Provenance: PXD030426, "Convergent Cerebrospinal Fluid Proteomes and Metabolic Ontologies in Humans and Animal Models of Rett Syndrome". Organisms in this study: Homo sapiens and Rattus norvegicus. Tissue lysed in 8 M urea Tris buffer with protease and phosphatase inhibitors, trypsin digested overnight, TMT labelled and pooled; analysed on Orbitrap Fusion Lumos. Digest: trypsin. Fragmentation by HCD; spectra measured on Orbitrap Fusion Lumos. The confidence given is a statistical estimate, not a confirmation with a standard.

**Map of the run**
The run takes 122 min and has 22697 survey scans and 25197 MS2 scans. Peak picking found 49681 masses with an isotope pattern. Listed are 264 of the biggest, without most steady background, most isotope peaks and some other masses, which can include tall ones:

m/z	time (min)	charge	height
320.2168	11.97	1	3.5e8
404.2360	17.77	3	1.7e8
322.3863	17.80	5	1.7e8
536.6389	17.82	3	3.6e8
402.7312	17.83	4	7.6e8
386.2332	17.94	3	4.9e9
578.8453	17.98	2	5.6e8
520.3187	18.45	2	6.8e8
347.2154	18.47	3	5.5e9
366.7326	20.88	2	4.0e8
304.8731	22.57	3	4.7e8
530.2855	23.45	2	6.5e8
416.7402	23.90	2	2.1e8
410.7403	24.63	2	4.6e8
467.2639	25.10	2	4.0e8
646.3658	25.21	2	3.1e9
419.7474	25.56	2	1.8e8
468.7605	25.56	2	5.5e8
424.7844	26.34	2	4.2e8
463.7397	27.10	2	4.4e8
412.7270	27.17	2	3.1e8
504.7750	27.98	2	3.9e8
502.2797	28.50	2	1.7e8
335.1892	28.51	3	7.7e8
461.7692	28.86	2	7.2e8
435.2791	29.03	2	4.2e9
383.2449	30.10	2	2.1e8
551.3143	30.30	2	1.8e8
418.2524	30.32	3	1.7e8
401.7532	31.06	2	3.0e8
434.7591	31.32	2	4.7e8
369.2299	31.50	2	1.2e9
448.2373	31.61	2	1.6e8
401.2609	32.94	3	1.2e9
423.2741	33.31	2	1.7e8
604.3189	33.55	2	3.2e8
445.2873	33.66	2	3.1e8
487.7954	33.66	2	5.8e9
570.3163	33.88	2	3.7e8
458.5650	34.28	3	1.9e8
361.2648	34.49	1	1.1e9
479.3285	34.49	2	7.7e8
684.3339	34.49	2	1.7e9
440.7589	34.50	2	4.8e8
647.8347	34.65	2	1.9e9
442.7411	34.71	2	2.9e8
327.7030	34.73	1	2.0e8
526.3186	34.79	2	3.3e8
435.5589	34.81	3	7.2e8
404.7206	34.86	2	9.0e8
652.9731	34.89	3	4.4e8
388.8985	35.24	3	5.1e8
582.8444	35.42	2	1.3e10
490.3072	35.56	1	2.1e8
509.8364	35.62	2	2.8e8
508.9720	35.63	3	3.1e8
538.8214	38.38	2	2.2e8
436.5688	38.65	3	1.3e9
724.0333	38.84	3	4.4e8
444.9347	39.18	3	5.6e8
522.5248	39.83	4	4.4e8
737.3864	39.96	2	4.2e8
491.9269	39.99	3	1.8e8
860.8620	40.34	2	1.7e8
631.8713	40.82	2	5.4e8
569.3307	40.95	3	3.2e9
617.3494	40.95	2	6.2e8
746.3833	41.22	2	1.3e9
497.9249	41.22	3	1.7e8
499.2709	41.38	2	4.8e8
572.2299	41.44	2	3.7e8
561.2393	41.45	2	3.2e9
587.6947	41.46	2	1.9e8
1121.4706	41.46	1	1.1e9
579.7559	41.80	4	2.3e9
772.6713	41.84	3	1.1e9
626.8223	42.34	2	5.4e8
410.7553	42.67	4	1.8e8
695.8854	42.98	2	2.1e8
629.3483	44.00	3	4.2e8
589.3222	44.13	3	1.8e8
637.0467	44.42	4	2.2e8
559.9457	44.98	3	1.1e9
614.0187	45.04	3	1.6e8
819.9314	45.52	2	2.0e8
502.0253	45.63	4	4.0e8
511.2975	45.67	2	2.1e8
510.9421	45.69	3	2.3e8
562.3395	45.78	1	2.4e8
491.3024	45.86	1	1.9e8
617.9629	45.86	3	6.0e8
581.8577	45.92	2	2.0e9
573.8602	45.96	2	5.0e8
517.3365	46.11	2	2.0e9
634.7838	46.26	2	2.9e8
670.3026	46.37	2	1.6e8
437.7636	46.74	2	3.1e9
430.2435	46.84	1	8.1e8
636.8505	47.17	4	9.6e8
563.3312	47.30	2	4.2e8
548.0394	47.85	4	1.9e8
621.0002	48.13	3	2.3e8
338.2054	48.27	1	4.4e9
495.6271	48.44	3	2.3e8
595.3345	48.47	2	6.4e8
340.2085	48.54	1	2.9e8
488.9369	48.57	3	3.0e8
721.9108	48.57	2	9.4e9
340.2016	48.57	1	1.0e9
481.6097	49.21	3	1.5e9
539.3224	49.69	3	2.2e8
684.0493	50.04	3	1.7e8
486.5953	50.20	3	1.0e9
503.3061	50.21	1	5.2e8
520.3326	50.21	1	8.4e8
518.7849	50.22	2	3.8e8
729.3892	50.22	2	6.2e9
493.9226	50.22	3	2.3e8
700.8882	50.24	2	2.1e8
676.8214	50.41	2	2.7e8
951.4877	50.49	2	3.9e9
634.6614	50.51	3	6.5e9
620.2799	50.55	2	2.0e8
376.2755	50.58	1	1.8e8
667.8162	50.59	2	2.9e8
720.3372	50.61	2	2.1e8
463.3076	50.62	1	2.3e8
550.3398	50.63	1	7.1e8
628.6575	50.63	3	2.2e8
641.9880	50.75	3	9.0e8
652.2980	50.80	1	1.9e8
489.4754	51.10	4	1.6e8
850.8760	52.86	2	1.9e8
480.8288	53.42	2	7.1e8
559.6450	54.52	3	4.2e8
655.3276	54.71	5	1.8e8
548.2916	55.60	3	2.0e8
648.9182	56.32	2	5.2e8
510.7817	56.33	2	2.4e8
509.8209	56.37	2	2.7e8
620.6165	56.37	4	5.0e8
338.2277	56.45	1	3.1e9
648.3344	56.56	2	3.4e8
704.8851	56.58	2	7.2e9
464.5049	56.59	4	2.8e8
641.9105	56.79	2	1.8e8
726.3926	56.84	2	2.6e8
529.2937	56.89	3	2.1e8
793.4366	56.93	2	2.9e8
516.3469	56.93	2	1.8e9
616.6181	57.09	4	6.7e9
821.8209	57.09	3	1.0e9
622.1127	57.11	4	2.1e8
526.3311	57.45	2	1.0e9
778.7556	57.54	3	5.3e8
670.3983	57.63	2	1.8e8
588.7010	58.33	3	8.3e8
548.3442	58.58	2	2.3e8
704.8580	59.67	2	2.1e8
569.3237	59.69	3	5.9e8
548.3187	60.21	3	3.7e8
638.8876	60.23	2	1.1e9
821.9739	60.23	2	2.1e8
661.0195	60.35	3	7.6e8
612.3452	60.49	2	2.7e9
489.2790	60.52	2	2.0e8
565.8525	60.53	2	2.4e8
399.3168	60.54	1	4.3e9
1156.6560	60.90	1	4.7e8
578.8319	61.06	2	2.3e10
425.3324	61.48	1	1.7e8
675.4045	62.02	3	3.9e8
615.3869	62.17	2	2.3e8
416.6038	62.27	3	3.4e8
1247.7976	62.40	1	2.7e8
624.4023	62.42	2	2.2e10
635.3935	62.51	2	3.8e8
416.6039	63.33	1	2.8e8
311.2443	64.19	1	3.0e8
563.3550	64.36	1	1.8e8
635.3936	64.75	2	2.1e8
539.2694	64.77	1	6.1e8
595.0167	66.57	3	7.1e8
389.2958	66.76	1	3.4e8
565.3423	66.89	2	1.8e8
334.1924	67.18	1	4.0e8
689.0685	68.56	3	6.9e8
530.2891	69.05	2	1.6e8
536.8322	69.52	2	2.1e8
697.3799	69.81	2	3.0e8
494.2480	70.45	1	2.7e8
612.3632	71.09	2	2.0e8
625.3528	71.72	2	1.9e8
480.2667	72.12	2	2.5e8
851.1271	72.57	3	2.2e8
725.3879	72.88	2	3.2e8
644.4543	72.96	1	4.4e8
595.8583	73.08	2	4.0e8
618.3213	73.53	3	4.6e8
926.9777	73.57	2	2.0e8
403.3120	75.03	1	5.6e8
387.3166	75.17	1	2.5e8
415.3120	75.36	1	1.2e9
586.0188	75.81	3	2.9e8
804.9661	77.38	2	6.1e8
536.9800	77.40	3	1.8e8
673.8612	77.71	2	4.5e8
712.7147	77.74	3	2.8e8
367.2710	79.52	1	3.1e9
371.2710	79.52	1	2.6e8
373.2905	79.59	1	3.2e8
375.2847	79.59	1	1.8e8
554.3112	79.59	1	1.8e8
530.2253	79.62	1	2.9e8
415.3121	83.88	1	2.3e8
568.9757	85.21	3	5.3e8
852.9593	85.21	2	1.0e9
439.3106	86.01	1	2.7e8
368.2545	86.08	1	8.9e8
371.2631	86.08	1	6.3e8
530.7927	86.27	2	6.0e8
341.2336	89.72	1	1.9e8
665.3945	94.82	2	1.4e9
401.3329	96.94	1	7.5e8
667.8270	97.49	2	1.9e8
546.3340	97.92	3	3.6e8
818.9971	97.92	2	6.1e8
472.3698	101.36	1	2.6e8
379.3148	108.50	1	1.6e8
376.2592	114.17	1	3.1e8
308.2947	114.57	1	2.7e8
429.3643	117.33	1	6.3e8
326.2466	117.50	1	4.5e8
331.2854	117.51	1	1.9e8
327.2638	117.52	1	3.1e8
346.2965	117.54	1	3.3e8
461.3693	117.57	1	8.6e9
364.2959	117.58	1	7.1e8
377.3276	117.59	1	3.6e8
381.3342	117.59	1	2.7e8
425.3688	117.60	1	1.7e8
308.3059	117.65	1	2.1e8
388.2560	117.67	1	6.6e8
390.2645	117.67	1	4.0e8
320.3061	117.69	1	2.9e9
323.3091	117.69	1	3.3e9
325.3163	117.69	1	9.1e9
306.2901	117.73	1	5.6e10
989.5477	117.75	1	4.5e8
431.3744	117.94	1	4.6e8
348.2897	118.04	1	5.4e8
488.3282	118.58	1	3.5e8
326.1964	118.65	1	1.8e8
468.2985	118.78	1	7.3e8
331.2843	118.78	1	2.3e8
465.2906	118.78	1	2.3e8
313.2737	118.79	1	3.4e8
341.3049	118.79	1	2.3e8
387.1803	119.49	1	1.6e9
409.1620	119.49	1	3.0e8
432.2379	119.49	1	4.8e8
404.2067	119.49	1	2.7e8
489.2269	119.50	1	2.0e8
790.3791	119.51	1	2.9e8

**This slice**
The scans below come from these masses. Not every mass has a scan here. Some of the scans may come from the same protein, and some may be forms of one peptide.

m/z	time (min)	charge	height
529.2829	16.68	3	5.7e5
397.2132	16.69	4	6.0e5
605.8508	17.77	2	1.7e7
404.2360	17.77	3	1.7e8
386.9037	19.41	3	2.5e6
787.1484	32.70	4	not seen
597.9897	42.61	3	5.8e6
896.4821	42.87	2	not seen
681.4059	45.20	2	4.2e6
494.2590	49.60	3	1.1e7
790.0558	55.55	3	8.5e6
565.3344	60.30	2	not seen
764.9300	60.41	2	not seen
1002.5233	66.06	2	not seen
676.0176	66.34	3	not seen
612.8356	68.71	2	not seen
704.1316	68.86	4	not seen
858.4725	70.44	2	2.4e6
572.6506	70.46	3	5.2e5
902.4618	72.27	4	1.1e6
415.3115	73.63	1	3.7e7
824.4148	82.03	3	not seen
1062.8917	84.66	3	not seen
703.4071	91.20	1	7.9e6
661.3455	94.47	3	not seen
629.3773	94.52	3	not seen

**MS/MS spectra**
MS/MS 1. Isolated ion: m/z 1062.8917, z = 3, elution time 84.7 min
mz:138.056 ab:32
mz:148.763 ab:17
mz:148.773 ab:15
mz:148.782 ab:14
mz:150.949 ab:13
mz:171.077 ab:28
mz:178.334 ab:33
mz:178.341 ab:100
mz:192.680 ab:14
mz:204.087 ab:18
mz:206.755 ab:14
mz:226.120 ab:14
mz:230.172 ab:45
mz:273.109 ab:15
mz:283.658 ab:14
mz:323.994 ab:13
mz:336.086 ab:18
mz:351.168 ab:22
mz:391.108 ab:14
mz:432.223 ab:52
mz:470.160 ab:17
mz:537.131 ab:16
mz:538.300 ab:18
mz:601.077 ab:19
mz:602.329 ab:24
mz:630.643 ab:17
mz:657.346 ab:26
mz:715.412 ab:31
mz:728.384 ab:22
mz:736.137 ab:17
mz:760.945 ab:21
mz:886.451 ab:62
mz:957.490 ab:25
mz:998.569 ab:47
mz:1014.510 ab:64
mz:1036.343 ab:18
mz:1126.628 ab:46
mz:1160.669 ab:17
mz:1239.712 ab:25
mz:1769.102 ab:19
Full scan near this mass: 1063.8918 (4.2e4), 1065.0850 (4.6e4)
Fragment matches: 171.077 = internal P(ox)G; 226.120 = internal PQ; 230.172 = whole tag; 432.223 = y4; 602.329 = y6; 657.346 = b5; 715.412 = y7; 728.384 = b6; 886.451 = b8; 957.490 = b9; 998.569 = y10; 1014.510 = b10; 1126.628 = y12; 1239.712 = y13
Candidate: (tmt)-GPSGEAGTAGPP(ox)GTP(ox)GPQGLLGAP(ox)GILGLP(ox)GSR [unlikely, 30%]

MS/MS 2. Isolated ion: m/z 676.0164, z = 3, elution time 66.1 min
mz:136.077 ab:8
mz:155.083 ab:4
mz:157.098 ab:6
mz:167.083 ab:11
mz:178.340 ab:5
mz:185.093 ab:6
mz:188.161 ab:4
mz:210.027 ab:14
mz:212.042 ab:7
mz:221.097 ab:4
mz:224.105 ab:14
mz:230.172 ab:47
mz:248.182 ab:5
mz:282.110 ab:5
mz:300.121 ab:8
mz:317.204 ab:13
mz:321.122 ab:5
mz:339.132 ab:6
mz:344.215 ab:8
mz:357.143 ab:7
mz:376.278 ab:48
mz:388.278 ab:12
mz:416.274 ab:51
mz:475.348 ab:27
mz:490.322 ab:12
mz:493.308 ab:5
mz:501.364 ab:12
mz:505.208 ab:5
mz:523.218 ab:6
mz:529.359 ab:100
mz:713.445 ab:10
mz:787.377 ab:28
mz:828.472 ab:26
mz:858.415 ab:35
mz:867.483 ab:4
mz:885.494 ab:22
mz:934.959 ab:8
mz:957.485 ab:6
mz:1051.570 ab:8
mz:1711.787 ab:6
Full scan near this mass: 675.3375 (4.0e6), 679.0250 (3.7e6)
Fragment matches: no ion series assigned
Candidate: no reliable match

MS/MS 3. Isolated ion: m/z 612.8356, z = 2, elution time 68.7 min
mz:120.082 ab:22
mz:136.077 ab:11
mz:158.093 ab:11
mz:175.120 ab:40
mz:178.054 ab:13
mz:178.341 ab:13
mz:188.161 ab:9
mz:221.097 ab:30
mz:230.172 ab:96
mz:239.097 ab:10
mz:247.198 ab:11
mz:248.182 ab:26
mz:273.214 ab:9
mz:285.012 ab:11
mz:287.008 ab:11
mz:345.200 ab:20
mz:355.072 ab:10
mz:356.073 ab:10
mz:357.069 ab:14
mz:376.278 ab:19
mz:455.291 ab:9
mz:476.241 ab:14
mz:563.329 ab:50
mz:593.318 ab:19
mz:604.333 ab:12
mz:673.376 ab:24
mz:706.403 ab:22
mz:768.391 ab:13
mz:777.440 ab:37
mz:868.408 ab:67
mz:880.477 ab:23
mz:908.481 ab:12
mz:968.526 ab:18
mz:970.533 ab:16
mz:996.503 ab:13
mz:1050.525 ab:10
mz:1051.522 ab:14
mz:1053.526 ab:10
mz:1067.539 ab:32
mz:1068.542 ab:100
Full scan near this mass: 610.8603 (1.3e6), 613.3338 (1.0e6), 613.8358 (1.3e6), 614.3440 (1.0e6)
Fragment matches: 120.082 = F immonium; 158.093 = y1-NH3; 175.120 = y1; 230.172 = whole tag; 345.200 = b1; 593.318 = b3; 706.403 = b4; 777.440 = b5; 880.477 = y8; 908.481 = b6
Candidate: (tmt)-DFTLAMAAR [confident, 99%]

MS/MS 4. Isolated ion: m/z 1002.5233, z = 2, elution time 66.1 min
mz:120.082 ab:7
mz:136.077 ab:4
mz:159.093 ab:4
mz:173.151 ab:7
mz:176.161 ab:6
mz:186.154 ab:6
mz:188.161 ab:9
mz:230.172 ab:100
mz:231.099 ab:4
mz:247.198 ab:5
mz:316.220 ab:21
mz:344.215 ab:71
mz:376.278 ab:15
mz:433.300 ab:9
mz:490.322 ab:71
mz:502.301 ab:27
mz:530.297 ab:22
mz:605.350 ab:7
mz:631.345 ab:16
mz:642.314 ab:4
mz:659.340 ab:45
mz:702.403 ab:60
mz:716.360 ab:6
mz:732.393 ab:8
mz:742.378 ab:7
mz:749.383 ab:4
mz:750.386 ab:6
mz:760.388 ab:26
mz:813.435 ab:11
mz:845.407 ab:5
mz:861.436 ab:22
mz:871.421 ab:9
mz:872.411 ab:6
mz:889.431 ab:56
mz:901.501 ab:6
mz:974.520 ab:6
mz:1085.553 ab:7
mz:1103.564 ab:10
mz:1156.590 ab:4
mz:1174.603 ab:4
Fragment matches: 159.093 = W immonium; 230.172 = whole tag; 231.099 = internal ET; 316.220 = a1; 344.215 = b1; 376.278 = y1; 433.300 = y2; 490.322 = y3; 502.301 = a2; 530.297 = b2; 605.350 = y4; 631.345 = a3; 642.314 = b3-NH3; 659.340 = b3; 702.403 = y5; 732.393 = a4; 742.378 = b4-H2O; 760.388 = b4; 813.435 = y6-NH3; 861.436 = a5; 871.421 = b5-H2O; 872.411 = b5-NH3; 889.431 = b5; 901.501 = y7; 1085.553 = b7-H2O; 1103.564 = b7; 1156.590 = b8-H2O; 1174.603 = b8
Candidate: (tmt)-NWETEITAQPDGGK(tmt) [confident, 99%]

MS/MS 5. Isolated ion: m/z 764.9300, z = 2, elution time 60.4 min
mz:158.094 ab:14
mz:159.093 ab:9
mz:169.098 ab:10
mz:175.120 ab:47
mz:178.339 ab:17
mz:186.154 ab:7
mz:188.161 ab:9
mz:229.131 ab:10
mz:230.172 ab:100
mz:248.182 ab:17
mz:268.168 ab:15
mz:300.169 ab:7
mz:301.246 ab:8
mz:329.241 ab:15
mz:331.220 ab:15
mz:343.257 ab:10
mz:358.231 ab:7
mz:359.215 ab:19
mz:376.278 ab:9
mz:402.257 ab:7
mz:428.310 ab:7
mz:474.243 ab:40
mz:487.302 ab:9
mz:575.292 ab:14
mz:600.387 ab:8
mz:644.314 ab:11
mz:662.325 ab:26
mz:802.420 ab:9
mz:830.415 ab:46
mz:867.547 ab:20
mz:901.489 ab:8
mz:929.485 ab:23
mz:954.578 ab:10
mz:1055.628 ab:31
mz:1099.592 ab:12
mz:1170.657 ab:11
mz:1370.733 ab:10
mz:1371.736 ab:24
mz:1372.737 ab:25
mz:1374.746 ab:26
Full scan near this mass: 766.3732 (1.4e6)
Fragment matches: 158.094 = y1-NH3; 169.098 = internal PA; 175.120 = y1; 229.131 = y2-NH3; 230.172 = whole tag; 268.168 = internal PAV; 300.169 = y3-NH3; 331.220 = a1; 359.215 = b1; 474.243 = b2; 487.302 = y5; 575.292 = b3; 600.387 = y6; 644.314 = b4-H2O; 662.325 = b4; 802.420 = a6; 830.415 = b6; 867.547 = y9; 901.489 = a7; 929.485 = b7; 954.578 = y10; 1055.628 = y11; 1099.592 = b9; 1170.657 = y12
Candidate: (tmt)-EDTSPAVLGLAAR [confident, 99%]

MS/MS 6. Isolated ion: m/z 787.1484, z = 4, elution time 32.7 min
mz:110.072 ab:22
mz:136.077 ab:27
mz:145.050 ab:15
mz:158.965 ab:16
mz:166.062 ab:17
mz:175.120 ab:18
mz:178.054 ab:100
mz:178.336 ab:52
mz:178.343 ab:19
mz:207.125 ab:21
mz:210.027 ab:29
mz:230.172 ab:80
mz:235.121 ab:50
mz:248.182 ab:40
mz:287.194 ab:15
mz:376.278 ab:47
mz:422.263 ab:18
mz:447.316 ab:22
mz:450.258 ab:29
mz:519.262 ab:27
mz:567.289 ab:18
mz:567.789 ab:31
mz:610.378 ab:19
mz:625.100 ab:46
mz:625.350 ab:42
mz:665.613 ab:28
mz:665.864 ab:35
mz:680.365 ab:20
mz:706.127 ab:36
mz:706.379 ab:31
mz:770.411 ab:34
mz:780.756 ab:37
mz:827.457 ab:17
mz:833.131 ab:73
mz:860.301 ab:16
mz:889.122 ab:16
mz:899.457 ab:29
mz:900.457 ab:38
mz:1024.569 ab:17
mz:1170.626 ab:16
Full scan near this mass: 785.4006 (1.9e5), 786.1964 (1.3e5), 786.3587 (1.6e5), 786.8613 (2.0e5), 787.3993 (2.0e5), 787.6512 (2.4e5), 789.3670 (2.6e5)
Fragment matches: no ion series assigned
Candidate: unidentified

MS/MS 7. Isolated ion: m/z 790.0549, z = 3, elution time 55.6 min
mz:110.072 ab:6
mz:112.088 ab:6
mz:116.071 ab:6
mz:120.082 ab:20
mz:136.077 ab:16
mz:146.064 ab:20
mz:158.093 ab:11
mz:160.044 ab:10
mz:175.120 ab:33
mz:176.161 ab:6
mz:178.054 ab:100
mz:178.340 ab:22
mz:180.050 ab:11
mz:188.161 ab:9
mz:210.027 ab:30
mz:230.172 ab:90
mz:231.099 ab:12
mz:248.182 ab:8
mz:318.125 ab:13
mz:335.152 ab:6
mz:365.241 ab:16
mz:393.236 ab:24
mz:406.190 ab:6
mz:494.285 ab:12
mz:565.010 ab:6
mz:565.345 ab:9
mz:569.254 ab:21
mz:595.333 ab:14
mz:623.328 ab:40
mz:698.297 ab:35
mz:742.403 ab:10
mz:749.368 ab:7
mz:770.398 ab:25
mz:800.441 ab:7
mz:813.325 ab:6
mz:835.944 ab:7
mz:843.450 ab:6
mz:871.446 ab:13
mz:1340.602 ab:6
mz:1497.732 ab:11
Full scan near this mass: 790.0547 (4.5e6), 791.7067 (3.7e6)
Fragment matches: 112.088 = R-NH3 immonium; 120.082 = F immonium; 136.077 = Y immonium; 158.093 = y1-NH3; 175.120 = y1; 230.172 = whole tag; 231.099 = internal TE; 318.125 = y2-NH3; 335.152 = y2; 365.241 = a1; 393.236 = b1; 406.190 = y3; 494.285 = b2; 569.254 = y4; 595.333 = a3; 623.328 = b3; 698.297 = y5; 742.403 = a4; 749.368 = y10²⁺; 770.398 = b4; 800.441 = internal PTEK(tmt)D; 813.325 = y6; 835.944 = b10²⁺; 843.450 = a5; 871.446 = b5; 1497.732 = y10
Candidate: (tmt)-YTEFTPTEK(tmt)DEYAC(cam)R [confident, 99%]

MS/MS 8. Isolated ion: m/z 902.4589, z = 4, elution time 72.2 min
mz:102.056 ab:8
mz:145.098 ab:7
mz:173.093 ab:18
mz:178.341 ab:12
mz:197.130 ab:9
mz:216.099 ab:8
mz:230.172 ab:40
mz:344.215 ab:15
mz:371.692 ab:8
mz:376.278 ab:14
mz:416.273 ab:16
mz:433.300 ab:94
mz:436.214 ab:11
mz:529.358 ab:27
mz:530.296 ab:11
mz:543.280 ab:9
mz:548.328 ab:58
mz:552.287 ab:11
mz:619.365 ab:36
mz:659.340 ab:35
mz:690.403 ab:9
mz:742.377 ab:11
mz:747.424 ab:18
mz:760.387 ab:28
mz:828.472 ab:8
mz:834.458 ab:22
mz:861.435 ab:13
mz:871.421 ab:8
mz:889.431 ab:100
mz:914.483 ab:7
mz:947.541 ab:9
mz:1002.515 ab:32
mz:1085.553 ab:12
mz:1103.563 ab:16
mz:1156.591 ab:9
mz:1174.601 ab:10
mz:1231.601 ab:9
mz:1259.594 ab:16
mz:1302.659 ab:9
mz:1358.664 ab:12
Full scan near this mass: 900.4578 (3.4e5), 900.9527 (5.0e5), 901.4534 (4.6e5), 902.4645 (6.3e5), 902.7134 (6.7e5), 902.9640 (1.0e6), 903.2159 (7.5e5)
Against scan 4, this peptide measures about 1602.77 Da heavier. Recurring here: that scan's b2, b3, b4, b5, b7, b8, y1 and y2.
Fragment matches: 102.056 = E immonium; 145.098 = internal TA-CO; 173.093 = internal TA; 216.099 = internal SGA; 230.172 = whole tag; 344.215 = b1; 376.278 = y1; 416.273 = y2-NH3; 433.300 = y2; 530.296 = b2; 548.328 = y3; 619.365 = y4; 659.340 = b3; 690.403 = y5; 742.377 = b4-H2O; 747.424 = y6; 760.387 = b4; 834.458 = y7; 861.435 = a5; 871.421 = b5-H2O; 889.431 = b5; 947.541 = y8; 1002.515 = b6; 1085.553 = b7-H2O; 1103.563 = b7; 1156.591 = b8-H2O; 1174.601 = b8; 1302.659 = b9
Candidate: (tmt)-NWETEITAQPDGGK(tmt)TENC(cam)AVLSGAAN(deam)GK(tmt) [confident, 99%]

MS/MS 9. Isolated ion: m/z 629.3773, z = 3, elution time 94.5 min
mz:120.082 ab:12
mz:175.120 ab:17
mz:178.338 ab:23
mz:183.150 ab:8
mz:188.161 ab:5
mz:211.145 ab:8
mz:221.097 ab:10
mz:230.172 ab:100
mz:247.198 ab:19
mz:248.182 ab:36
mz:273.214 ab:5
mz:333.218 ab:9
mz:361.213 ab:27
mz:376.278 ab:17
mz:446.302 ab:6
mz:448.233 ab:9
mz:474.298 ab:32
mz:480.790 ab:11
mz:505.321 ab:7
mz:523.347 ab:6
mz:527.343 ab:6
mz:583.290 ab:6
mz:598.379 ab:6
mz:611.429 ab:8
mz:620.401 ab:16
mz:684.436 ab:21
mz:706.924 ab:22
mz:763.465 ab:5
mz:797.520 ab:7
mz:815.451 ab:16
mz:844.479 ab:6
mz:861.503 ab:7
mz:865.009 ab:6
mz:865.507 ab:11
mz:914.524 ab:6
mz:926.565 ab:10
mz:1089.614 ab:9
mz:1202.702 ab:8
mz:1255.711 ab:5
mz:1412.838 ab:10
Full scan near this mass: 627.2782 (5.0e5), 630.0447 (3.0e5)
Fragment matches: 175.120 = y1; 230.172 = whole tag; 333.218 = a1; 361.213 = b1; 446.302 = a2; 474.298 = b2; 480.790 = y6²⁺; 684.436 = b4; 706.924 = y10²⁺; 763.465 = y11²⁺; 797.520 = b5; 844.479 = y5-NH3; 861.503 = y5; 926.565 = b6; 1089.614 = y7; 1202.702 = y8; 1412.838 = y10
Candidate: (tmt)-MLPLLEVAEK(tmt)ER [confident, 99%]

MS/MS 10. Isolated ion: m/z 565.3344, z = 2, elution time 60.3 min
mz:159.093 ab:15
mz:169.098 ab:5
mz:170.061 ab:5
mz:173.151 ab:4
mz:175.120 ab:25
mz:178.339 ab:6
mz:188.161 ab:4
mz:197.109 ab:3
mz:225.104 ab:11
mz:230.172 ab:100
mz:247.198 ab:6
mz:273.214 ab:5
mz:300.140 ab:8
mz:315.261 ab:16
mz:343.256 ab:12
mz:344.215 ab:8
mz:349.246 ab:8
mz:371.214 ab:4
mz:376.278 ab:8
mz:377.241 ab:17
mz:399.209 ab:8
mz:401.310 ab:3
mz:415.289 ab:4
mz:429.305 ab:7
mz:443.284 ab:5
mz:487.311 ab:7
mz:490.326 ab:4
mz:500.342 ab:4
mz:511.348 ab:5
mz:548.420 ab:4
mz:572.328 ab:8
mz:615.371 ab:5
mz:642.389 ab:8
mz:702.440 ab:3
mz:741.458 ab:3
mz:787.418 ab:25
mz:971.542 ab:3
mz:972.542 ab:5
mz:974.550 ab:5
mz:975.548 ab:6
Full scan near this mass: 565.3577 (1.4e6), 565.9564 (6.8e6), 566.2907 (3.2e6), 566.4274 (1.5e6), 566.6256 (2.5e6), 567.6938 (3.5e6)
Fragment matches: 175.120 = y1; 230.172 = whole tag; 300.140 = internal PAM; 315.261 = a1; 343.256 = b1; 399.209 = internal PAMV; 511.348 = b3; 642.389 = b4; 741.458 = b5; 787.418 = y7
Candidate: (tmt)-IPAMVVDR [confident, 98%]

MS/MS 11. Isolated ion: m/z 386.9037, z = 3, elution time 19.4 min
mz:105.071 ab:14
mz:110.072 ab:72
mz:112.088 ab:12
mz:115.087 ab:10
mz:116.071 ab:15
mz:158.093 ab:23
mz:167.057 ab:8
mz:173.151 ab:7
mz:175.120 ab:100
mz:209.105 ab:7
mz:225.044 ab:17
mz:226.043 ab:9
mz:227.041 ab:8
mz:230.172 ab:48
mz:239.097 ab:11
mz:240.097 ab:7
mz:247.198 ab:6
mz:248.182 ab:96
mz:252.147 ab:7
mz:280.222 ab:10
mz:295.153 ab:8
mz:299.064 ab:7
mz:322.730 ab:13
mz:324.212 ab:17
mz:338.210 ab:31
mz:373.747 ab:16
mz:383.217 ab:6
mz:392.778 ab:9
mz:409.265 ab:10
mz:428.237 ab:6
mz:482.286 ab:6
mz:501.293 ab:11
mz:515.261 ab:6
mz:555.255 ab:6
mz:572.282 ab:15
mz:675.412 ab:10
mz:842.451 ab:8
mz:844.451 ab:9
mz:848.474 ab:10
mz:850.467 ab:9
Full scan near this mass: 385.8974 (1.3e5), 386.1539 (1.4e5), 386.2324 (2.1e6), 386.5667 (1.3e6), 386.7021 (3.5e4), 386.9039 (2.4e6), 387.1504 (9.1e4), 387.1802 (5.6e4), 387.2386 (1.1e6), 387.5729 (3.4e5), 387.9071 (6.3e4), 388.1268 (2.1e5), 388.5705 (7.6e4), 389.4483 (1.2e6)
Fragment matches: 112.088 = R-NH3 immonium; 158.093 = y1-NH3; 175.120 = y1; 230.172 = whole tag; 322.730 = b2²⁺; 515.261 = y5; 555.255 = y6-NH3; 572.282 = y6
Candidate: (tmt)-K(tmt)GPAGDR [possible, 60%]

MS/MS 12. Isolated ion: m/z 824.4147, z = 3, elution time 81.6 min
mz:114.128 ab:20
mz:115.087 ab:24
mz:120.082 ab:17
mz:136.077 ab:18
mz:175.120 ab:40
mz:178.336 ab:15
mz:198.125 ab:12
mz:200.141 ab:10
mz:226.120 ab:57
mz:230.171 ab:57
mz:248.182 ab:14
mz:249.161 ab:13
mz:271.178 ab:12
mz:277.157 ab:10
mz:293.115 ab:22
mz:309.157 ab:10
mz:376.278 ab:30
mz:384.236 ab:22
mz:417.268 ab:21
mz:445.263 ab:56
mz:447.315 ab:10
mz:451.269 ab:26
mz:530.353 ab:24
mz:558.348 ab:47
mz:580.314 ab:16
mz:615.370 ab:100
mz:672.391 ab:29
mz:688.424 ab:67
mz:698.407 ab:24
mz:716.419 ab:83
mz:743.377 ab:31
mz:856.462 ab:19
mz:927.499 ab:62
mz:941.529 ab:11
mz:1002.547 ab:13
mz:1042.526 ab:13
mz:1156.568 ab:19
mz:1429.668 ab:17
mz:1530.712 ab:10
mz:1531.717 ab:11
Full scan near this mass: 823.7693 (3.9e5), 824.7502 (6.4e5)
Fragment matches: 136.077 = Y immonium; 175.120 = y1; 198.125 = internal PQ-CO; 226.120 = internal PQ; 230.171 = whole tag; 249.161 = internal LY-CO; 271.178 = y2-NH3; 277.157 = internal LY; 293.115 = internal YE; 417.268 = a3; 445.263 = b3; 451.269 = y3; 530.353 = a4; 558.348 = b4; 580.314 = y4; 615.370 = b5; 688.424 = a6; 698.407 = b6-H2O; 716.419 = b6; 743.377 = y5; 856.462 = y6; 927.499 = y7; 941.529 = b8; 1042.526 = y8; 1156.568 = y9; 1429.668 = y12; 1530.712 = y13; 1531.717 = y13 isotope
Candidate: (tmt)-GGTLGTPQTGSENDALYEYLR [confident, 99%]

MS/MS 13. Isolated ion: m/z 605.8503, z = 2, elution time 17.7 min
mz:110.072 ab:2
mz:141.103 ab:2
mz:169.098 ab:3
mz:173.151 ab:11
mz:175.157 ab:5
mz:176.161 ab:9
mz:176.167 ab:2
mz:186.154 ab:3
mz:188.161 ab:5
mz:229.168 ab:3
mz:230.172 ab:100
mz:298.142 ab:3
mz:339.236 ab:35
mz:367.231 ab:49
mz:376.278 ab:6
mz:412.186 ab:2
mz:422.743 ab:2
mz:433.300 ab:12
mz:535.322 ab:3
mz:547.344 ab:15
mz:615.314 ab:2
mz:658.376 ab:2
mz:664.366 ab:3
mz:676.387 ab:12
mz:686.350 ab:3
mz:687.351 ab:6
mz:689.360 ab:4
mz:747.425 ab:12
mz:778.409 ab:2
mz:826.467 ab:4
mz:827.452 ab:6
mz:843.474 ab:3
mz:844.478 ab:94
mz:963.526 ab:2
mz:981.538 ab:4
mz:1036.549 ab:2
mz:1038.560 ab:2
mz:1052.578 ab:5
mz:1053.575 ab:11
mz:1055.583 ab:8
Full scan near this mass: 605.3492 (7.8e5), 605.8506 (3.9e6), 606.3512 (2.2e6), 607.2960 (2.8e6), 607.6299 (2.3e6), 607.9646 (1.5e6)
Fragment matches: 110.072 = H immonium; 141.103 = internal PA-CO; 169.098 = internal PA; 230.172 = whole tag; 298.142 = internal PAE; 339.236 = a1; 367.231 = b1; 376.278 = y1; 412.186 = internal PAEN; 422.743 = y6²⁺; 433.300 = y2; 535.322 = b3; 547.344 = y3; 658.376 = y4-H2O; 664.366 = b4; 676.387 = y4; 747.425 = y5; 778.409 = b5; 826.467 = y6-H2O; 827.452 = y6-NH3; 844.478 = y6
Candidate: (tmt)-HPAENGK(tmt) [confident, 99%]

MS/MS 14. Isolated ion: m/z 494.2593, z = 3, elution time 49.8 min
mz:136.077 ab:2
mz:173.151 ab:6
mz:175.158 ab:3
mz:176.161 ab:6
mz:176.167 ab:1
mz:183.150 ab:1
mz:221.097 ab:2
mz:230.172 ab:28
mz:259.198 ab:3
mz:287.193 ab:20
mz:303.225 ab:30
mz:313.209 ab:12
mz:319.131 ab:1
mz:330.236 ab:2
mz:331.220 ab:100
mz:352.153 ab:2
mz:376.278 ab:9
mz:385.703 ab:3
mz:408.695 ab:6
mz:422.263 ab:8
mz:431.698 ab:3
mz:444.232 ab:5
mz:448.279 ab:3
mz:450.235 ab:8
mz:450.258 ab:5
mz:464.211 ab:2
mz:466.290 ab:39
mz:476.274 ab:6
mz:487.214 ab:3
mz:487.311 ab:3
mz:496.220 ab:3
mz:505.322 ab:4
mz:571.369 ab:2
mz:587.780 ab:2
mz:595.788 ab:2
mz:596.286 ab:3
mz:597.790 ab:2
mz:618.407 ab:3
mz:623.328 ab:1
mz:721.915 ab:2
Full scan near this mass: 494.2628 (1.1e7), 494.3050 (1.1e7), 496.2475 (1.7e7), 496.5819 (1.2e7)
Fragment matches: no ion series assigned
Candidate: not identified

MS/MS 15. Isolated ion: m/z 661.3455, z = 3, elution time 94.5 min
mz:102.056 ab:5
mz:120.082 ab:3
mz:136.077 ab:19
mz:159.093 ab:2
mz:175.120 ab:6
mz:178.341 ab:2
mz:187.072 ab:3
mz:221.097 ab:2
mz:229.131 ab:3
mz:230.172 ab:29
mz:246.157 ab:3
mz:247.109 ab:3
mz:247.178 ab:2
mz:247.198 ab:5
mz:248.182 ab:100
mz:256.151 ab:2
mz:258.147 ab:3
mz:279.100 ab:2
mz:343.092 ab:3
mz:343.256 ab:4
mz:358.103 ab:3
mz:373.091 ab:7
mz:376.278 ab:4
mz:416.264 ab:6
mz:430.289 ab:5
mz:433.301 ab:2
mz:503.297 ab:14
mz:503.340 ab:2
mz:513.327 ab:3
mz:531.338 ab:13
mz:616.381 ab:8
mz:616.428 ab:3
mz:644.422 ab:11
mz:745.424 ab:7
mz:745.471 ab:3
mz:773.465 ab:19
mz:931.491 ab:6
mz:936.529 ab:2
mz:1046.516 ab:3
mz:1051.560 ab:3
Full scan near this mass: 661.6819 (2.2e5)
Fragment matches: 102.056 = E immonium; 136.077 = Y immonium; 175.120 = y1; 187.072 = internal GE; 229.131 = y2-NH3; 230.172 = whole tag; 246.157 = y2; 258.147 = internal ISG; 279.100 = internal YD; 343.256 = b1; 416.264 = y4; 430.289 = b2; 503.297 = y5; 503.340 = a3; 513.327 = b3-H2O; 531.338 = b3; 616.381 = y6; 616.428 = a4; 644.422 = b4; 745.424 = y7; 745.471 = a5; 773.465 = b5; 931.491 = y9; 936.529 = b6; 1046.516 = y10; 1051.560 = b7
Candidate: (tmt)-LSTLEYDGEEISGLAR [confident, 99%]

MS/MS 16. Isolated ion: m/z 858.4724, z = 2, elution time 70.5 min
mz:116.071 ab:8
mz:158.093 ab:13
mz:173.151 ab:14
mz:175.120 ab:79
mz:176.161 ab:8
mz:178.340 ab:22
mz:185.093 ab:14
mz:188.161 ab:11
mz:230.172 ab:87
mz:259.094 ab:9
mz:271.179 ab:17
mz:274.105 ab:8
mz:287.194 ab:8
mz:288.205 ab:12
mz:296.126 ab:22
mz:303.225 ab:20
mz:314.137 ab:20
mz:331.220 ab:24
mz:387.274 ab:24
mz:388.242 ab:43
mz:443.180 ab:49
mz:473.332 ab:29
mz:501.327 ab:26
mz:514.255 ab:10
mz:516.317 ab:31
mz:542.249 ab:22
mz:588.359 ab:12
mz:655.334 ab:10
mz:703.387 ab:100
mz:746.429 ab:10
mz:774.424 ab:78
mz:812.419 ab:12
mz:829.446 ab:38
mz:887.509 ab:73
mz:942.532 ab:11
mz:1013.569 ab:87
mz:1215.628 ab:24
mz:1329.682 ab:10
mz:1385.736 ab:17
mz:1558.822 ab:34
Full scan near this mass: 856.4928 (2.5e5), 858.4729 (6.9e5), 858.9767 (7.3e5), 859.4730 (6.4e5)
Fragment matches: 158.093 = y1-NH3; 175.120 = y1; 185.093 = internal PS; 230.172 = whole tag; 259.094 = internal EE; 271.179 = y2-NH3; 274.105 = internal SDA; 288.205 = y2; 296.126 = internal PSE-H2O; 303.225 = a1; 314.137 = internal PSE; 331.220 = b1; 387.274 = y3; 388.242 = b2; 443.180 = internal PSEE; 473.332 = a3; 501.327 = b3; 516.317 = y4; 542.249 = internal PSEEV; 588.359 = b4; 655.334 = internal PSEEVL; 703.387 = b5; 746.429 = a6; 774.424 = b6; 812.419 = y7-NH3; 829.446 = y7; 887.509 = b7; 942.532 = y8; 1013.569 = y9; 1215.628 = y11; 1329.682 = b11; 1385.736 = y13
Candidate: (tmt)-TGISDALPSEEVLR [confident, 99%]

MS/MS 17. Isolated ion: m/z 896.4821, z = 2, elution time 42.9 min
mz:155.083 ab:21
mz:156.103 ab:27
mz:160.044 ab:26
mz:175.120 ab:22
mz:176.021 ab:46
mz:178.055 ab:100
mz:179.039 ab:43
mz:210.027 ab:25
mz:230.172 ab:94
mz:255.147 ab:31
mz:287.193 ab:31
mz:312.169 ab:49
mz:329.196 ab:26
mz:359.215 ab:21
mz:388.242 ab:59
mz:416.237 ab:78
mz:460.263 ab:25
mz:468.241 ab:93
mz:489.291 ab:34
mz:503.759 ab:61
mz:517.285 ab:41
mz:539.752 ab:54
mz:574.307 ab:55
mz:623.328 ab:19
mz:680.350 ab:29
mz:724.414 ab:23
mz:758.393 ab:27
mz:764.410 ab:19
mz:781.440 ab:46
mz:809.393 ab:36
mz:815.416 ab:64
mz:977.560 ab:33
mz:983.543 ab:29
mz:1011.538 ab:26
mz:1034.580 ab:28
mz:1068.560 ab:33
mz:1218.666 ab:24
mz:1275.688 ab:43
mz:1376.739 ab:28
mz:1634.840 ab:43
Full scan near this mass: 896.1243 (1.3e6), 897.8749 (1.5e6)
Fragment matches: 155.083 = internal GP; 175.120 = y1; 230.172 = whole tag; 255.147 = y2-NH3; 287.193 = b1; 312.169 = y3-NH3; 329.196 = y3; 388.242 = a2; 416.237 = b2; 489.291 = a3; 517.285 = b3; 574.307 = b4; 724.414 = y8; 758.393 = b6; 764.410 = y9-NH3; 781.440 = y9; 815.416 = b7; 977.560 = y11; 983.543 = a9; 1011.538 = b9; 1034.580 = y12; 1068.560 = b10; 1218.666 = y14; 1275.688 = y15; 1376.739 = y16
Candidate: (tmt)-GETGPSGPVGPAGAVGPR [confident, 99%]

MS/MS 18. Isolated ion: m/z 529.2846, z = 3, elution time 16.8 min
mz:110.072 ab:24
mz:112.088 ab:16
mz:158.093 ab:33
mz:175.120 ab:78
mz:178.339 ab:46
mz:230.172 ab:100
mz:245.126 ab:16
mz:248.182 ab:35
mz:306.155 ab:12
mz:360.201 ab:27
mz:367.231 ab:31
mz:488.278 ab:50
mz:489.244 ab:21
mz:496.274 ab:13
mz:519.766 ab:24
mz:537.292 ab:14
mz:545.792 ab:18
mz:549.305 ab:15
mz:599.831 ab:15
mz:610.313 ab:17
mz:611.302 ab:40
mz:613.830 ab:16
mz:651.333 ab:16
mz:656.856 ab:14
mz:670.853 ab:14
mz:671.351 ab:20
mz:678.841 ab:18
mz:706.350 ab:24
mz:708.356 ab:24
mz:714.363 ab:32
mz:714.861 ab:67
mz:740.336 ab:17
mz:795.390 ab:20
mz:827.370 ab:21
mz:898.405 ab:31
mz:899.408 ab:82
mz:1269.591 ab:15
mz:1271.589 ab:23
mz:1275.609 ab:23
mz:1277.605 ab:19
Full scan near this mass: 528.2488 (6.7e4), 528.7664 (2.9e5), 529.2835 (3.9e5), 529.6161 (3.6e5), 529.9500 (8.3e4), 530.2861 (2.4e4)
Fragment matches: 110.072 = H immonium; 112.088 = R-NH3 immonium; 158.093 = y1-NH3; 175.120 = y1; 230.172 = whole tag; 245.126 = y4²⁺; 306.155 = b3²⁺; 360.201 = y3; 367.231 = b1; 488.278 = y6²⁺; 489.244 = y4; 496.274 = b2; 545.792 = y7²⁺; 549.305 = b5²⁺; 610.313 = y8²⁺; 611.302 = b3; 613.830 = b6²⁺; 670.853 = b7²⁺; 671.351 = b7²⁺ isotope
Candidate: (tmt)-HEDK(tmt)EENAR [confident, 99%]

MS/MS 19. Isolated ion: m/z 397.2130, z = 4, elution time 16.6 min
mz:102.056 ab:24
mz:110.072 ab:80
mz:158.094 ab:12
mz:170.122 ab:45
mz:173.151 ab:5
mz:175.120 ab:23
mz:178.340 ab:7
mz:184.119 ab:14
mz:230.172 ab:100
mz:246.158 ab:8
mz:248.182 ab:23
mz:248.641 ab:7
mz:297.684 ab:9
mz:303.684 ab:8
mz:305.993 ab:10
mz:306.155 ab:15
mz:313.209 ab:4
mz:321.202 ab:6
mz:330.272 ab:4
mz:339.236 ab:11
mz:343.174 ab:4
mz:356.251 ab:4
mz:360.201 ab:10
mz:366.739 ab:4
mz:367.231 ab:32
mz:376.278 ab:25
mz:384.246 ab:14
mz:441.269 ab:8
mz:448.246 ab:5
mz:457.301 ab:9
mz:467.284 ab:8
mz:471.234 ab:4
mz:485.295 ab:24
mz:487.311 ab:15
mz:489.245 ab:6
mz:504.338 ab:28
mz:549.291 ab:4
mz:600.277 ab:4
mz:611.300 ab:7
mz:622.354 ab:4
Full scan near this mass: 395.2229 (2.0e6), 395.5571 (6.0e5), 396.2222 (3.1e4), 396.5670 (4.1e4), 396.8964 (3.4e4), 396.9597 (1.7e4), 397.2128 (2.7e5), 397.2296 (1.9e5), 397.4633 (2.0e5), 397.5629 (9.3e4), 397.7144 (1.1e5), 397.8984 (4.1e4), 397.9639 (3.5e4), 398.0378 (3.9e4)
Same neutral mass as scan 18, at another charge and at about the same time. Shared peaks include scan 18's b1, b3, b3²⁺, y1, y3 and y4.
Fragment matches: 102.056 = E immonium; 110.072 = H immonium; 158.094 = y1-NH3; 175.120 = y1; 184.119 = b1²⁺; 230.172 = whole tag; 246.158 = y2; 248.641 = b2²⁺; 306.155 = b3²⁺; 339.236 = a1; 343.174 = y3-NH3; 360.201 = y3; 367.231 = b1; 471.234 = y4-H2O; 489.245 = y4; 600.277 = y5-H2O; 611.300 = b3
Candidate: (tmt)-HEDK(tmt)EENAR [confident, 99%]

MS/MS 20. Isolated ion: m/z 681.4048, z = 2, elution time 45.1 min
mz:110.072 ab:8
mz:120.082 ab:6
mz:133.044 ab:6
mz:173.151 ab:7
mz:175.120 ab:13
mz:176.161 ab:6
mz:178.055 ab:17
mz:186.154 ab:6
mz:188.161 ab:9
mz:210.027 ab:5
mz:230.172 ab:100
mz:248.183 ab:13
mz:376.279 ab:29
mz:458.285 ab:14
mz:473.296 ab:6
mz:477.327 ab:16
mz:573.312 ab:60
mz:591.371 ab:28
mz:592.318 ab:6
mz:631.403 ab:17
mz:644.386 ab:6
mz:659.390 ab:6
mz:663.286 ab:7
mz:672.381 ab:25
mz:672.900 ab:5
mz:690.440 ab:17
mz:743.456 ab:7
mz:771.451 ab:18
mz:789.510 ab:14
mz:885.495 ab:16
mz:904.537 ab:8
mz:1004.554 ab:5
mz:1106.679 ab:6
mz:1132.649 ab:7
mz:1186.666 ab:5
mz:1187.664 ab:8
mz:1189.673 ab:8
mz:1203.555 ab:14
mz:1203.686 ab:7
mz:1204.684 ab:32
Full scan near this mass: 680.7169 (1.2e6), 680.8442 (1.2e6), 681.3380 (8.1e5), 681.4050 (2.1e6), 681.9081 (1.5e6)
Fragment matches: 230.172 = whole tag; 376.279 = y1; 458.285 = b1; 477.327 = y2; 573.312 = b2; 591.371 = y3; 644.386 = a3; 672.381 = b3; 672.900 = p-NH3²⁺; 690.440 = y4; 743.456 = a4; 771.451 = b4; 789.510 = y5; 885.495 = b5; 904.537 = y6
Candidate: (tmt)-K(succ)DVVNTK(tmt) [probable, 90%]

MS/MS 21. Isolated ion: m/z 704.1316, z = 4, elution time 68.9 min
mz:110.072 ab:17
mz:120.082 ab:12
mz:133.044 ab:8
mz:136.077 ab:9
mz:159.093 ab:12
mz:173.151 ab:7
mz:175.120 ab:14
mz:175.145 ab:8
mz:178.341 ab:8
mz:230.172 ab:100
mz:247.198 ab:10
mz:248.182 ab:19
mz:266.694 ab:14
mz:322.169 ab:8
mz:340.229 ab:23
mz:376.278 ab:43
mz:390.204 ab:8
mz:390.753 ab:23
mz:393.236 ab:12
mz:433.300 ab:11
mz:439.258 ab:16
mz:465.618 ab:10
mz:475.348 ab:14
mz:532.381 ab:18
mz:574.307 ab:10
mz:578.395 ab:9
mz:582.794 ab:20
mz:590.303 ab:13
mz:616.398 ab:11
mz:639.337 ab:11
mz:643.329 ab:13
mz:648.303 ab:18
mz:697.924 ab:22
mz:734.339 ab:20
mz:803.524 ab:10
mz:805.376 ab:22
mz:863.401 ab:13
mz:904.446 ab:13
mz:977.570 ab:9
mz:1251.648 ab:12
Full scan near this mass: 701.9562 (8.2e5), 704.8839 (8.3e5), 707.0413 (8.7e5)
Fragment matches: 120.082 = F immonium; 133.044 = C(cam) immonium; 159.093 = W immonium; 175.120 = y1; 230.172 = whole tag; 266.694 = y2²⁺; 465.618 = y7³⁺; 532.381 = y2; 574.307 = b3; 697.924 = y7²⁺; 734.339 = b4; 805.376 = b5; 904.446 = b6
Candidate: (tmt)-TENC(cam)AVLSGAAN(deam)GK(tmt)WFDK(tmt)R with an M+1 precursor [probable, 85%]

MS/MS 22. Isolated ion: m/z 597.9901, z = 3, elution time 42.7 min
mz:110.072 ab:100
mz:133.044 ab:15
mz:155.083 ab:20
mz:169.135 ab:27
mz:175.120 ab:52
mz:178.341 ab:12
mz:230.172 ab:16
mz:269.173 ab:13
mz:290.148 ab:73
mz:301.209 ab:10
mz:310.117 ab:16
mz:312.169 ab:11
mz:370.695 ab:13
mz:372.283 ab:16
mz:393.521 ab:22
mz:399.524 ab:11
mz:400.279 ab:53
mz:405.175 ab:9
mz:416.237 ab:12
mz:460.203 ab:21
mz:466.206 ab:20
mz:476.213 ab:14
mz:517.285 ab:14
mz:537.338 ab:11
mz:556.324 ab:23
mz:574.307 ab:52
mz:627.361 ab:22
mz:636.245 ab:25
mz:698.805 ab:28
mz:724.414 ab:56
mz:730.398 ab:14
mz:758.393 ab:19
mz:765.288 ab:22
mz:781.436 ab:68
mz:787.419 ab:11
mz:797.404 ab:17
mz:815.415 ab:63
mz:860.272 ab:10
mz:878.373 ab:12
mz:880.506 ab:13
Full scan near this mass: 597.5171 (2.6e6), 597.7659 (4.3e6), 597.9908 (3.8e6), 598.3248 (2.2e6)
The same neutral mass as scan 17, in a different charge state and at about the same time. The peaks in common include scan 17's b2, b3, b4, b6, b7, y1, y8 and y9.
Fragment matches: 155.083 = internal GP; 175.120 = y1; 230.172 = whole tag; 312.169 = y3-NH3; 416.237 = b2; 517.285 = b3; 556.324 = y6; 574.307 = b4; 627.361 = y7; 724.414 = y8; 730.398 = a6; 758.393 = b6; 781.436 = y9; 787.419 = a7; 797.404 = b7-H2O; 815.415 = b7; 880.506 = y10
Candidate: (tmt)-GETGPSGPVGPAGAVGPR [confident, 99%]

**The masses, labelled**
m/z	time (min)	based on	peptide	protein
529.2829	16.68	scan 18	(tmt)-HEDK(tmt)EENAR	CNTN4
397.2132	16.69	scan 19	(tmt)-HEDK(tmt)EENAR	CNTN4
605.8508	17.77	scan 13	(tmt)-HPAENGK(tmt)	B2M
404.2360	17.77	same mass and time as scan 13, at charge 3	(tmt)-HPAENGK(tmt)	B2M
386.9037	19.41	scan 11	(tmt)-K(tmt)GPAGDR (uncertain)	COL1A2, if the peptide is right
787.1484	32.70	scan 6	no label	-
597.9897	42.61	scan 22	(tmt)-GETGPSGPVGPAGAVGPR	COL1A2
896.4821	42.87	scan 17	(tmt)-GETGPSGPVGPAGAVGPR	COL1A2
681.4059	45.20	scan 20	(tmt)-K(succ)DVVNTK(tmt)	CLEC3B
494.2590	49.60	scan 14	no label	-
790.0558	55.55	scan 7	(tmt)-YTEFTPTEK(tmt)DEYAC(cam)R	B2M
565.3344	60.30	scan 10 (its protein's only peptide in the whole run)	(tmt)-IPAMVVDR	MSTN (rests on one peptide)
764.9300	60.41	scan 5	(tmt)-EDTSPAVLGLAAR	NID2
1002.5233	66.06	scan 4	(tmt)-NWETEITAQPDGGK(tmt)	CLEC3B
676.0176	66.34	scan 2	no label	-
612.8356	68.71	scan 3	(tmt)-DFTLAMAAR	OLFML3
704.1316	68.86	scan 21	(tmt)-TENC(cam)AVLSGAAN(deam)GK(tmt)WFDK(tmt)R with an M+1 precursor	CLEC3B
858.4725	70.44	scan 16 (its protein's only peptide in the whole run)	(tmt)-TGISDALPSEEVLR	PTPRR (rests on one peptide)
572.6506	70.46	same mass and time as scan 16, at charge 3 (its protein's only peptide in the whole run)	(tmt)-TGISDALPSEEVLR	PTPRR (rests on one peptide)
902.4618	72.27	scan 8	(tmt)-NWETEITAQPDGGK(tmt)TENC(cam)AVLSGAAN(deam)GK(tmt)	CLEC3B
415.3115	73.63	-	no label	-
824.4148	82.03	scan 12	(tmt)-GGTLGTPQTGSENDALYEYLR	CLEC3B
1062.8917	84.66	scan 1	(tmt)-GPSGEAGTAGPP(ox)GTP(ox)GPQGLLGAP(ox)GILGLP(ox)GSR (only a guess)	COL1A2, if the peptide is right
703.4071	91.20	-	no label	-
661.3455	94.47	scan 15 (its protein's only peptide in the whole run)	(tmt)-LSTLEYDGEEISGLAR	SEMA6D (rests on one peptide)
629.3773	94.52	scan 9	(tmt)-MLPLLEVAEK(tmt)ER	OLFML3

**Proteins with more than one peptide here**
- Scans 3 and 9: 2 peptides of Olfactomedin-like protein 3 (OLFML3, Q9NRN5, Homo sapiens). These scans cover residues 62-73 and 188-196 of its 406 residues.
- Scans 4, 8, 12, 20 and 21: 5 peptides of Tetranectin (CLEC3B, P05452, Homo sapiens). These scans cover residues 36-42, 102-122 and 156-188 of its 202 residues.
- Scans 7 and 13: 2 peptides of Beta-2-microglobulin (B2M, P61769, Homo sapiens). These scans cover residues 33-39 and 87-101 of its 119 residues.